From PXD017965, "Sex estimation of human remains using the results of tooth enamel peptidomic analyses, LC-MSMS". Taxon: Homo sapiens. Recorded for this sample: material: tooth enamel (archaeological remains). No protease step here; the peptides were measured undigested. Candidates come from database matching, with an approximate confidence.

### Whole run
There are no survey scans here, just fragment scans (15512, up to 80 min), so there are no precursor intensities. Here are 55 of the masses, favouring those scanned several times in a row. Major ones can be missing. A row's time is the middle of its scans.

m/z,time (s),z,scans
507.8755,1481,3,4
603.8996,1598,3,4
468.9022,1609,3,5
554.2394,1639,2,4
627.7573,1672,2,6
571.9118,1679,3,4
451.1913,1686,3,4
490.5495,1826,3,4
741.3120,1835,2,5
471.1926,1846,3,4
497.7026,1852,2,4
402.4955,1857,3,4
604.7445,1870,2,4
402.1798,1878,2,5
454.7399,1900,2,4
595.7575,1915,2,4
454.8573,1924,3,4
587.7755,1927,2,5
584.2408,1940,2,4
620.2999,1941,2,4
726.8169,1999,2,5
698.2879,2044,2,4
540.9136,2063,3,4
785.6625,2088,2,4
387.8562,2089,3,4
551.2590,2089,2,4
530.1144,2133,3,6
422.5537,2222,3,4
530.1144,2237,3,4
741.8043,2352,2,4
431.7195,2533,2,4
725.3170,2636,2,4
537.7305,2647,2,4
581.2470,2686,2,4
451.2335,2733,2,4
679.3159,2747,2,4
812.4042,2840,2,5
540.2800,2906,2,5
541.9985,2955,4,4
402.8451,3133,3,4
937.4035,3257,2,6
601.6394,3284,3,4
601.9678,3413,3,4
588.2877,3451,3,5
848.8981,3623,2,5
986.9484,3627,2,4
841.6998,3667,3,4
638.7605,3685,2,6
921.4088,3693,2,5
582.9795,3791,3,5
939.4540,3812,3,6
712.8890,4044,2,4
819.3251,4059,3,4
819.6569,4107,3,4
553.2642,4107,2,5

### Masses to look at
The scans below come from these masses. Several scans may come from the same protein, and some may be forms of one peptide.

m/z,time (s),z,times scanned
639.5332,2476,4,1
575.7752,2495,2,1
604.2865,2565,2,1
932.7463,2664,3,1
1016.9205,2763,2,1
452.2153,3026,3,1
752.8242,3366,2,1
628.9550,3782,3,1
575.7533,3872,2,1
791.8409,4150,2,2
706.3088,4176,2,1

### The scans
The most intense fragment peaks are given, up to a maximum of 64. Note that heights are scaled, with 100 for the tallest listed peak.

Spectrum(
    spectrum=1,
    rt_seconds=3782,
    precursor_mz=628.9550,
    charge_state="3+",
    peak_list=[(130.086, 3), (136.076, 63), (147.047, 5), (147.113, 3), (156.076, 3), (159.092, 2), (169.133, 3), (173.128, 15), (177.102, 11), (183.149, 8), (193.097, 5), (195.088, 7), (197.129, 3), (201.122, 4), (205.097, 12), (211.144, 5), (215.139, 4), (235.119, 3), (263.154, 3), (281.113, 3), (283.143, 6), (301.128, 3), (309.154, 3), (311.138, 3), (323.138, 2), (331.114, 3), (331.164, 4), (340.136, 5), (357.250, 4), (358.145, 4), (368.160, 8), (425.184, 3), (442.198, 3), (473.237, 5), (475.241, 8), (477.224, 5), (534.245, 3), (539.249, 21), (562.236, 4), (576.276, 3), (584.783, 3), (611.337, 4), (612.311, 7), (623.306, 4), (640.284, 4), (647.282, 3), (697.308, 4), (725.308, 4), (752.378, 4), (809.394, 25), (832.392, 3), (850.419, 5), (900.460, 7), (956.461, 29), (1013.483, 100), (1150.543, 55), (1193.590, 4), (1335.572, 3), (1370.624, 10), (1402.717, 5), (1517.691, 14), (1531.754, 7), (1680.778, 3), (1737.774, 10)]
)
Fragment matches: y3 +PYY at 442.198 | y4 +P at 539.249 | y6 +GR at 752.378 | y7 +G at 809.394 | y8 +F at 956.461 | y9 +G at 1013.483 | y10 +H at 1150.543 | y12 +GY at 1370.624 | y13 +F at 1517.691 | y15 +GY at 1737.774 | b2 +FG at 205.097 | b3 +Y at 368.160 | a2 at 177.102 | internal HG at 195.088 | internal YF-CO at 283.143 | internal YH at 301.128 | internal YF at 311.138 | internal GYFG at 425.184 | imm. Y at 136.076
Top hit: FGYFGYHGFGGRPPYY
Estimated confidence: 99%
Protein: Enamelin (ENAM, Q9NRM1)

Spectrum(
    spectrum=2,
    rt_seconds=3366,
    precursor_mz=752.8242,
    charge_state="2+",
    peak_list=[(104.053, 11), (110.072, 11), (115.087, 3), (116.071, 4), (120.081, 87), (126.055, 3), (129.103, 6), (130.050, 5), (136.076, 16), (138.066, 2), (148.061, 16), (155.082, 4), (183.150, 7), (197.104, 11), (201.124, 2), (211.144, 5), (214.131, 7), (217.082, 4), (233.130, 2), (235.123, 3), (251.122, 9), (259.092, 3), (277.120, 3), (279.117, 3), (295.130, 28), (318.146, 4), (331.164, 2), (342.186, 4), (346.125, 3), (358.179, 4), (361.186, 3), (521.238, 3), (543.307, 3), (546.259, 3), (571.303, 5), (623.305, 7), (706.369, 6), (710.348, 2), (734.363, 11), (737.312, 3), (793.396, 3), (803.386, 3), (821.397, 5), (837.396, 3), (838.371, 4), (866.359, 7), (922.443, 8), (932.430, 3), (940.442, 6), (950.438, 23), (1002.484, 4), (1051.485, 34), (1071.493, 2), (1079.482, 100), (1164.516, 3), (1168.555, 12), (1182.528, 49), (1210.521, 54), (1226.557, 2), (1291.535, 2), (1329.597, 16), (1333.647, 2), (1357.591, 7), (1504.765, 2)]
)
Fragment matches: y1 +E at 148.061 | y2 +F at 295.130 | b2 +GR at 214.131 | b5 +PPY at 571.303 | b6 +Y at 734.363 | b7 +S at 821.397 | b8 +E at 950.438 | b9 +E at 1079.482 | b10 +M at 1210.521 | b11 +F at 1357.591 | y1-H2O at 130.050 | y2-H2O at 277.120 | b2-NH3 at 197.104 | b7-H2O at 803.386 | b8-H2O at 932.430 | a5 at 543.307 | a6 at 706.369 | a7 at 793.396 | a8 at 922.443 | a9 at 1051.485 | a10 at 1182.528 | a11 at 1329.597 | internal SE at 217.082 | internal MF-CO at 251.122 | internal EE at 259.092 | internal MF at 279.117 | internal SEE at 346.125 | internal PPY at 358.179 | internal PPYY at 521.238 | internal PPYYSE at 737.312 | imm. M at 104.053 | imm. F at 120.081 | imm. Y at 136.076
Top hit: GRPPYYSEEMFE
Estimated confidence: 99%
Protein: Enamelin (ENAM, Q9NRM1)

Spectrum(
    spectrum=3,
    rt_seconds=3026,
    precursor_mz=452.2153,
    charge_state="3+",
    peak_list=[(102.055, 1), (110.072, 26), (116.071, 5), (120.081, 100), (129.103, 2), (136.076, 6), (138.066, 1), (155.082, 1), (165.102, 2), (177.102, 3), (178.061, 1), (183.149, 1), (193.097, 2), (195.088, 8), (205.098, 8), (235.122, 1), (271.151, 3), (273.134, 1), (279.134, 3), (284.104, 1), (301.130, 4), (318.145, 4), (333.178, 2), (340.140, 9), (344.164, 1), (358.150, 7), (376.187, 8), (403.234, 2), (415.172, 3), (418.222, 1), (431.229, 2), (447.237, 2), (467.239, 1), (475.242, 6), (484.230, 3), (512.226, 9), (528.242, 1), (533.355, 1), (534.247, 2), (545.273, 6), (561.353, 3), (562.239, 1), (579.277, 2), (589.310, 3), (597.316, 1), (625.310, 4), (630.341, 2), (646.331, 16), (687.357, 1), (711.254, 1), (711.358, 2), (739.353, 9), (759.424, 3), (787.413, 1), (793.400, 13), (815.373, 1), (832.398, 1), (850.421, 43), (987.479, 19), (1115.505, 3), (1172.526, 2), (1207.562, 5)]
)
Against scan 1, this peptide measures about 530.22 Da lighter. Shared peaks include scan 1's b2. Moved by the same mass: that scan's y13 to 987.479 (y9 here), y15 to 1207.562 (y11 here).
Fragment matches: y2 +PY at 279.134 | y3 +P at 376.187 | y5 +GR at 589.310 | y6 +G at 646.331 | y7 +F at 793.400 | y8 +G at 850.421 | y9 +H at 987.479 | y11 +GY at 1207.562 | b2 +FG at 205.098 | b5 +YHG at 562.239 | a2 at 177.102 | a5 at 534.247 | internal HG at 195.088 | internal GGR at 271.151 | internal YH-CO at 273.134 | internal YH at 301.130 | internal GYH at 358.150 | internal GYHG at 415.172 | internal FGGR at 418.222 | imm. H at 110.072 | imm. F at 120.081 | imm. Y at 136.076
Top hit: FGYHGFGGRPPY
Estimated confidence: 99%
Protein: Enamelin (ENAM, Q9NRM1)

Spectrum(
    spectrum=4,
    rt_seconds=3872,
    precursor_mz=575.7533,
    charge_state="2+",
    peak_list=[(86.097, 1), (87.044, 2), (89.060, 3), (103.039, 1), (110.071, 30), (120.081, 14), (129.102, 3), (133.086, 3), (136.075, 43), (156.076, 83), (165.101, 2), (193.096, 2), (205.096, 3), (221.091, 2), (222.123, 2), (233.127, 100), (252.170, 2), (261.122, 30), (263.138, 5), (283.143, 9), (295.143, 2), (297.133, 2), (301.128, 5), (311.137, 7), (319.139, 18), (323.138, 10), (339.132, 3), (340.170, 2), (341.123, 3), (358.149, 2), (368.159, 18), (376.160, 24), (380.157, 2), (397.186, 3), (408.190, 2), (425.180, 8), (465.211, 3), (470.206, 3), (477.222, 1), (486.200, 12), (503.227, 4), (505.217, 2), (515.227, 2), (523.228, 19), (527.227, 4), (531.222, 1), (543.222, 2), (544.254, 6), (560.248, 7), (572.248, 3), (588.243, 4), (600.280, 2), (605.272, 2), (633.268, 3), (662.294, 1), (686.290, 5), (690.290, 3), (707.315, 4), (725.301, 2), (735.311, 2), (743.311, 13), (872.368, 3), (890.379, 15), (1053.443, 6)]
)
Fragment matches: y1 +H at 156.076 | y2 +Y at 319.139 | y3 +G at 376.160 | y4 +F at 523.228 | y5 +Y at 686.290 | y6 +G at 743.311 | y7 +F at 890.379 | y8 +Y at 1053.443 | y8²⁺ at 527.227 | b2 +PY at 261.122 | b3 +F at 408.190 | b4 +G at 465.211 | y2-H2O at 301.128 | y3-H2O at 358.149 | y4-H2O at 505.217 | a2 at 233.127 | internal GY-CO at 193.096 | internal FG at 205.096 | internal GY at 221.091 | internal YF-CO at 283.143 | internal YF at 311.137 | internal YFG at 368.159 | internal GYFG at 425.180 | internal FGYF at 515.227 | internal YFGY at 531.222 | imm. H at 110.071 | imm. F at 120.081 | imm. Y at 136.075
Top hit: PYFGYFGYH
Estimated confidence: 99%
Protein: Enamelin (ENAM, Q9NRM1)

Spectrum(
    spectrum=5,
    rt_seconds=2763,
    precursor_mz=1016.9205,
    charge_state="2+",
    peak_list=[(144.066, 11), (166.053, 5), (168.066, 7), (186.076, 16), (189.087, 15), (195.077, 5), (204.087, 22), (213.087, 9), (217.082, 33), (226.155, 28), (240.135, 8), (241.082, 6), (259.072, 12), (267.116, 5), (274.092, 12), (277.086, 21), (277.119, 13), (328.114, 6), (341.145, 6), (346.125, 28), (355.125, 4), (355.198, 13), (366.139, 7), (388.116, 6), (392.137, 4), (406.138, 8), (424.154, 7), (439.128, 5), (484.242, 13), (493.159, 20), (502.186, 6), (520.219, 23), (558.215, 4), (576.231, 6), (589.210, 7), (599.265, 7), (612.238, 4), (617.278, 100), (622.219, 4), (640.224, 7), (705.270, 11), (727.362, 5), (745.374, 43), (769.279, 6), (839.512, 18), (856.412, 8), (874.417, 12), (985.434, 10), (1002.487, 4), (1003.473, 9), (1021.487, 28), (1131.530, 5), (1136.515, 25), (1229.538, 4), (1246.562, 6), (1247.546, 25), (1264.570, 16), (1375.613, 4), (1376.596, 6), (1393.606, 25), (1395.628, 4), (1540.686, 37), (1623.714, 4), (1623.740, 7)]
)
Fragment matches: y4 at 520.219 | y5 +P at 617.278 | y6 +K at 745.374 | y7 +E at 874.417 | y8 +F at 1021.487 | y9 +D at 1136.515 | y10 +Q at 1264.570 | y11 +E at 1393.606 | y12 +F at 1540.686 | b2 +SE at 217.082 | b3 +E at 346.125 | b4 +M[Oxidation] at 493.159 | b5 +F at 640.224 | b6 +E at 769.279 | y5-H2O at 599.265 | y6-H2O at 727.362 | y7-H2O at 856.412 | y8-H2O at 1003.473 | y10-H2O at 1246.562 | y10-NH3 at 1247.546 | y11-H2O at 1375.613 | y11-NH3 at 1376.596 | b3-H2O at 328.114 | b5-CH4SO at 576.231 | b5-H2O at 622.219 | b6-CH4SO at 705.270 | b13-H2O at 1623.714 | a2 at 189.087 | a5 at 612.238 | internal KP at 226.155 | internal EM[Oxidation] at 277.086 | internal FE at 277.119 | internal EKP at 355.198 | internal EM[Oxidation]F at 424.154 | internal PKEE at 484.242
Top hit: SEEM[Oxidation]FEQDFEKPKEED
Estimated confidence: 99%
Protein: Enamelin (ENAM, Q9NRM1)

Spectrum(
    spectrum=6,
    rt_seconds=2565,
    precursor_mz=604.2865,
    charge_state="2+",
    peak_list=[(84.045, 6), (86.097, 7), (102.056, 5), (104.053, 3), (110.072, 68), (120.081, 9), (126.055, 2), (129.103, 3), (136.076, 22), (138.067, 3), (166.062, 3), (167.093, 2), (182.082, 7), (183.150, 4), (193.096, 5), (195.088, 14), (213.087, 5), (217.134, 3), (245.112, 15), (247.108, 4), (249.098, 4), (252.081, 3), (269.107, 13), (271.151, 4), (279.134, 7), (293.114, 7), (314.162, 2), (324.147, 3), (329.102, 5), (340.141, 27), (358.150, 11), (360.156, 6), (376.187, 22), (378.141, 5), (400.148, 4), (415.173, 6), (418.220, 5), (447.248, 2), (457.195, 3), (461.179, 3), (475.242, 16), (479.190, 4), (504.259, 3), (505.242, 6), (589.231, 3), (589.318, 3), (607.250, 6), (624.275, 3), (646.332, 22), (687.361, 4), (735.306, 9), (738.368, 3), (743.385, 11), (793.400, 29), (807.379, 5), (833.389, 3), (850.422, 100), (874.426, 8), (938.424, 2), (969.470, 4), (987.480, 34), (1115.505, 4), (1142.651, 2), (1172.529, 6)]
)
Compared with scan 3, this peptide measures about 147.07 Da lighter. The peaks in common include that scan's y2, y3, y6, y7, y8 and y9. Shifted by that mass: scan 3's b5 to 415.173 (b4 here).
Fragment matches: y1 +Y at 182.082 | y2 +P at 279.134 | y3 +P at 376.187 | y6 +GGR at 646.332 | y7 +F at 793.400 | y8 +G at 850.422 | y9 +H at 987.480 | b3 +GYH at 358.150 | b4 +G at 415.173 | y8-NH3 at 833.389 | b3-H2O at 340.141 | a2 at 193.096 | internal HG-CO at 167.093 | internal HG at 195.088 | internal GGR at 271.151 | internal FGGR at 418.220 | imm. H at 110.072 | imm. F at 120.081 | imm. Y at 136.076
Top hit: GYHGFGGRPPY
Estimated confidence: 99%
Protein: Enamelin (ENAM, Q9NRM1)

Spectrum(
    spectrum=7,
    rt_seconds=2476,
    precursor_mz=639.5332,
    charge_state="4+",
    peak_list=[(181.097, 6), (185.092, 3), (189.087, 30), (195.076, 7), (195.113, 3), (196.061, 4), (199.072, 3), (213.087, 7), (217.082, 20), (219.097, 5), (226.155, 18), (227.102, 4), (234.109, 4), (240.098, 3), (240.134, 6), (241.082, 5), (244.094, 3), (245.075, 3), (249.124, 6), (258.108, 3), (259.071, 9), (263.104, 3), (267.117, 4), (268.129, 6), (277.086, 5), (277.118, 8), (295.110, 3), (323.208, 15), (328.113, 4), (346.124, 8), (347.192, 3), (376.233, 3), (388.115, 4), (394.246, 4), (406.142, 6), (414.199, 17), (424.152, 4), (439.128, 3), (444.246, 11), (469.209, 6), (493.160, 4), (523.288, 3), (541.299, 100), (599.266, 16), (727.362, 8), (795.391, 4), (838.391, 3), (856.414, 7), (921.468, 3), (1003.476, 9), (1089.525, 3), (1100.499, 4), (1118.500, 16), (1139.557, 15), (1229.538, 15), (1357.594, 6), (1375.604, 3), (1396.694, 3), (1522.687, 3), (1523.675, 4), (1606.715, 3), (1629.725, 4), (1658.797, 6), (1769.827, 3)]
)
Against scan 5, the neutral mass is about 522.28 Da heavier. Recurring here: that scan's b2, b3 and b4. Shifted by that mass: that scan's y5 to 1139.557 (y10 here), y7 to 1396.694 (y12 here), y9 to 1658.797 (y14 here).
Fragment matches: y2 +AE at 219.097 | y3 +K at 347.192 | y4 +P at 444.246 | y5 +P at 541.299 | y10 at 1139.557 | y12 +EK at 1396.694 | y14 +DF at 1658.797 | b2 +SE at 217.082 | b3 +E at 346.124 | b4 +M[Oxidation] at 493.160 | y5-H2O at 523.288 | y15-NH3 at 1769.827 | b2-H2O at 199.072 | b3-H2O at 328.113 | a2 at 189.087 | internal DP-CO at 185.092 | internal PP at 195.113 | internal DP at 213.087 | internal KP at 226.155 | internal EQ-H2O at 240.098 | internal QD at 244.094 | internal ED at 245.075 | internal FE-CO at 249.124 | internal EQ at 258.108 | internal DF at 263.104 | internal M[Oxidation]F-CO at 267.117 | internal EM[Oxidation] at 277.086 | internal FE at 277.118 | internal M[Oxidation]F at 295.110 | internal PPK at 323.208 | internal PPKA at 394.246 | internal EM[Oxidation]F-H2O at 406.142 | internal EM[Oxidation]F at 424.152 | internal PKEED at 599.266
Top hit: SEEM[Oxidation]FEQDFEKPKEEDPPKAE
Estimated confidence: 99%
Protein: Enamelin (ENAM, Q9NRM1)

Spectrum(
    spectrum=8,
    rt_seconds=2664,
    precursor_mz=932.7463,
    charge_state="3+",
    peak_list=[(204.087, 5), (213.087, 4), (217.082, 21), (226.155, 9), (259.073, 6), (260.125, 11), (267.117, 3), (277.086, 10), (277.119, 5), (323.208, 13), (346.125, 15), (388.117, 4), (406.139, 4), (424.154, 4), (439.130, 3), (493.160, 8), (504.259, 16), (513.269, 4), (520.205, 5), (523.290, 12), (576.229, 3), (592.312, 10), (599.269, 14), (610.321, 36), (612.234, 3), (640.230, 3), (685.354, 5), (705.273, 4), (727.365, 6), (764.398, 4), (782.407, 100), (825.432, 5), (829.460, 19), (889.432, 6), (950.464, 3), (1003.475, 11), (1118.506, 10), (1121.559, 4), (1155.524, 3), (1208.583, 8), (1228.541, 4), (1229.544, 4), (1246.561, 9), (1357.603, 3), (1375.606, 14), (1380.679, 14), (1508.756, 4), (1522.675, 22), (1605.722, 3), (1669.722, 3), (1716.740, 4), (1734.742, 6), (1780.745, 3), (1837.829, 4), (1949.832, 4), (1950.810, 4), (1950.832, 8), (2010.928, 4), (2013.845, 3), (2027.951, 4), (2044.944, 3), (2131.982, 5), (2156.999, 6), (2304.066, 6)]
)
Compared with scan 7, the neutral mass is about 241.11 Da heavier. The peaks in common include that scan's b2, b3 and b4. Shifted by that mass: scan 7's y4 to 685.354 (y7 here), y5 to 782.407 (y8 here), y10 to 1380.679 (y13 here).
Fragment matches: y3 +SPG at 260.125 | y7 at 685.354 | y8 +P at 782.407 | y11 +EED at 1155.524 | y13 +PK at 1380.679 | y14 +K at 1508.756 | y17²⁺ +DFE at 950.464 | y18 +Q at 2027.951 | y19 +E at 2156.999 | y20 +F at 2304.066 | b2 +SE at 217.082 | b3 +E at 346.125 | b4 +M[Oxidation] at 493.160 | b5 +F at 640.230 | y8-H2O at 764.398 | y18-NH3 at 2010.928 | b5-CH4SO at 576.229 | b6-CH4SO at 705.273 | b16-CH4SO at 1950.832 | a5 at 612.234 | internal PPK at 323.208 | internal EM[Oxidation]F at 424.154 | internal PKAES at 513.269 | internal FEQD at 520.205 | internal PPKAE at 523.290 | internal PKEED at 599.269 | internal PPKAES at 610.321
Top hit: SEEM[Oxidation]FEQDFEKPKEEDPPKAESPG
Estimated confidence: 99%
Protein: Enamelin (ENAM, Q9NRM1)

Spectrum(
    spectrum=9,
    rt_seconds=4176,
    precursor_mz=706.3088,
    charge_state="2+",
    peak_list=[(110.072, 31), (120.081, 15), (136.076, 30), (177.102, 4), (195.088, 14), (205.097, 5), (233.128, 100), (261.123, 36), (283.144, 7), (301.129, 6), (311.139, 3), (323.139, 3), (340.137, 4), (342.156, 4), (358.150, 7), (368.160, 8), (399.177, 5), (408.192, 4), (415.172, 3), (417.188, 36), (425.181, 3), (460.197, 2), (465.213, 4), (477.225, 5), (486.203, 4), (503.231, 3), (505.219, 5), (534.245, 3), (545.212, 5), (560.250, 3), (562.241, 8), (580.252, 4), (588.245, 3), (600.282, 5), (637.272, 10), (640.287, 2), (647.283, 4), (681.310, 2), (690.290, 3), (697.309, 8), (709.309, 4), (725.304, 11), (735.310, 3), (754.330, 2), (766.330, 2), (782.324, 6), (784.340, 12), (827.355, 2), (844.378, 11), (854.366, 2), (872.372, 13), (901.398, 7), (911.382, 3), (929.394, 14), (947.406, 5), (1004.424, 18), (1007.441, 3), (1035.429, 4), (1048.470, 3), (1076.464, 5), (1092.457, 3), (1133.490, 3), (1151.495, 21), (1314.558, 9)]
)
Compared with scan 4, the neutral mass is about 261.11 Da heavier. The peaks in common include that scan's b2, b3 and b4. Moved by the same mass: scan 4's y1 to 417.188 (y4 here), y2 to 580.252 (y5 here), y3 to 637.272 (y6 here), y4 to 784.340 (y7 here), y5 to 947.406 (y8 here).
Fragment matches: y4 at 417.188 | y5 +Y at 580.252 | y6 +G at 637.272 | y7 +F at 784.340 | y8 +Y at 947.406 | y9 +G at 1004.424 | y10 +F at 1151.495 | y11 +Y at 1314.558 | b2 +PY at 261.123 | b3 +F at 408.192 | b4 +G at 465.213 | y2-H2O at 205.097 | y4-H2O at 399.177 | a2 at 233.128 | precursor-H2O²⁺ at 697.309 | internal HG at 195.088 | internal YF-CO at 283.144 | internal YH at 301.129 | internal YF at 311.139 | internal HGF at 342.156 | internal GYH at 358.150 | internal YFG at 368.160 | internal GYHG at 415.172 | internal GYFG at 425.181 | internal FGYH at 505.219 | imm. H at 110.072 | imm. F at 120.081 | imm. Y at 136.076
Top hit: PYFGYFGYHGFG
Estimated confidence: 99%
Protein: Enamelin (ENAM, Q9NRM1)

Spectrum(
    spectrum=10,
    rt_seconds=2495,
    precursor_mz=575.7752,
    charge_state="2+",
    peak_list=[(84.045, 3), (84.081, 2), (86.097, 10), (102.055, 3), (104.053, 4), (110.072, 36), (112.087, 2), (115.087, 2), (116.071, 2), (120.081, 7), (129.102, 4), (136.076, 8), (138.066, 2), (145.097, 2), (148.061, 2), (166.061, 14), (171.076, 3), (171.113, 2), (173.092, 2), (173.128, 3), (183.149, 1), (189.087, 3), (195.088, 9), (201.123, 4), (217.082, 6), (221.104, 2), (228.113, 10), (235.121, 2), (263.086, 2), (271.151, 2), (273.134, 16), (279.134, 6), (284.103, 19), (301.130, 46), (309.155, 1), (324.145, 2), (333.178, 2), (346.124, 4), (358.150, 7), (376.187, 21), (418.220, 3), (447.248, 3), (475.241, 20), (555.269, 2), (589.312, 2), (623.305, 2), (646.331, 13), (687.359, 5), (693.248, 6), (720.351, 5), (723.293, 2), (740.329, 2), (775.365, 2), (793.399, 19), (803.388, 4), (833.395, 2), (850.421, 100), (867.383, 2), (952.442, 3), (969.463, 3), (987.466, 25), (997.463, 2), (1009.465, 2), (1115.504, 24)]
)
Relative to scan 6, this peptide measures about 57.02 Da lighter. Shared peaks include that scan's y2, y3, y6, y7 and y8. Moved by the same mass: that scan's b3 to 301.130 (b2 here), b4 to 358.150 (b3 here).
Fragment matches: y2 +PY at 279.134 | y3 +P at 376.187 | y5 +GR at 589.312 | y6 +G at 646.331 | y7 +F at 793.399 | y8 +G at 850.421 | b2 +YH at 301.130 | b3 +G at 358.150 | b7 at 775.365 | b9 +PP at 969.463 | y8-NH3 at 833.395 | b9-NH3 at 952.442 | a2 at 273.134 | internal HG at 195.088 | internal GGR at 271.151 | internal FGGR at 418.220 | imm. H at 110.072 | imm. R-NH3 at 112.087 | imm. F at 120.081 | imm. Y at 136.076
Top hit: YHGFGGRPPY
Estimated confidence: 99%
Protein: Enamelin (ENAM, Q9NRM1)

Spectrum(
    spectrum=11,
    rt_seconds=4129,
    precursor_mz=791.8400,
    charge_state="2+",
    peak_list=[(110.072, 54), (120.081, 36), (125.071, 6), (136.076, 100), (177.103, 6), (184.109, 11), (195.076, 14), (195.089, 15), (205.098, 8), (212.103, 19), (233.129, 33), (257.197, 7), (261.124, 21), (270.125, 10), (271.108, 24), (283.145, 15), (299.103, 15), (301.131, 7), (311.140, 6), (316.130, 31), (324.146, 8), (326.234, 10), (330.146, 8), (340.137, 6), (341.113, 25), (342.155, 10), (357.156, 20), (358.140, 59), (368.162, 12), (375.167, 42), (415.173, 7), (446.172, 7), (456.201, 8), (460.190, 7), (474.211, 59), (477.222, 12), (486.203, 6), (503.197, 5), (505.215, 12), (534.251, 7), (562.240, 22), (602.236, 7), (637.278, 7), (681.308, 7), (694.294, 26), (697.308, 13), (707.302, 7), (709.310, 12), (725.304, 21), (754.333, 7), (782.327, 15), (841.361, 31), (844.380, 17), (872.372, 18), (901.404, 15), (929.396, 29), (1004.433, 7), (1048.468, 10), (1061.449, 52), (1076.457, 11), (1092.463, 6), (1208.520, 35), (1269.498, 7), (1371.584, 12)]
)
Fragment matches: y5 at 474.211 | y6 +Y at 637.278 | y7 +G at 694.294 | y8 +F at 841.361 | y9 +Y at 1004.433 | y10 +G at 1061.449 | y11 +F at 1208.520 | y12 +Y at 1371.584 | b2 +NP at 212.103 | b3 +Y at 375.167 | b13²⁺ at 754.333 | b2-NH3 at 195.076 | b3-H2O at 357.156 | b3-NH3 at 358.140 | b4-NH3 at 505.215 | b5-NH3 at 562.240 | b6-NH3 at 725.304 | b7-NH3 at 872.372 | b8-NH3 at 929.396 | b9-NH3 at 1092.463 | a2 at 184.109 | internal FG-CO at 177.103 | internal HG at 195.089 | internal FG at 205.098 | internal PY-CO at 233.129 | internal PY at 261.124 | internal YF-CO at 283.145 | internal YH at 301.131 | internal YF at 311.140 | internal HGF at 342.155 | internal YFG at 368.162 | internal GYHG at 415.173 | imm. H at 110.072 | imm. F at 120.081 | imm. Y at 136.076
Top hit: NPYFGYFGYHGFGG
Estimated confidence: 99%
Protein: Enamelin (ENAM, Q9NRM1)

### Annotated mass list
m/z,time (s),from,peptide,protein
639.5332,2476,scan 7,SEEM[Oxidation]FEQDFEKPKEEDPPKAE,ENAM
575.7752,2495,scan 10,YHGFGGRPPY,ENAM
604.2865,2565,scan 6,GYHGFGGRPPY,ENAM
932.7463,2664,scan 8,SEEM[Oxidation]FEQDFEKPKEEDPPKAESPG,ENAM
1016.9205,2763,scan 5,SEEM[Oxidation]FEQDFEKPKEED,ENAM
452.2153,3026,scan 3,FGYHGFGGRPPY,ENAM
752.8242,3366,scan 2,GRPPYYSEEMFE,ENAM
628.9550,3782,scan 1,FGYFGYHGFGGRPPYY,ENAM
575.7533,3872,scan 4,PYFGYFGYH,ENAM
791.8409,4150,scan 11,NPYFGYFGYHGFGG,ENAM
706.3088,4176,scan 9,PYFGYFGYHGFG,ENAM

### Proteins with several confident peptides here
- Scans 1, 2, 3, 4, 5, 6, 7, 8, 9, 10 and 11: 11 peptides of Enamelin (ENAM, Q9NRM1). These scans cover residues 197-239 of its 1142 residues.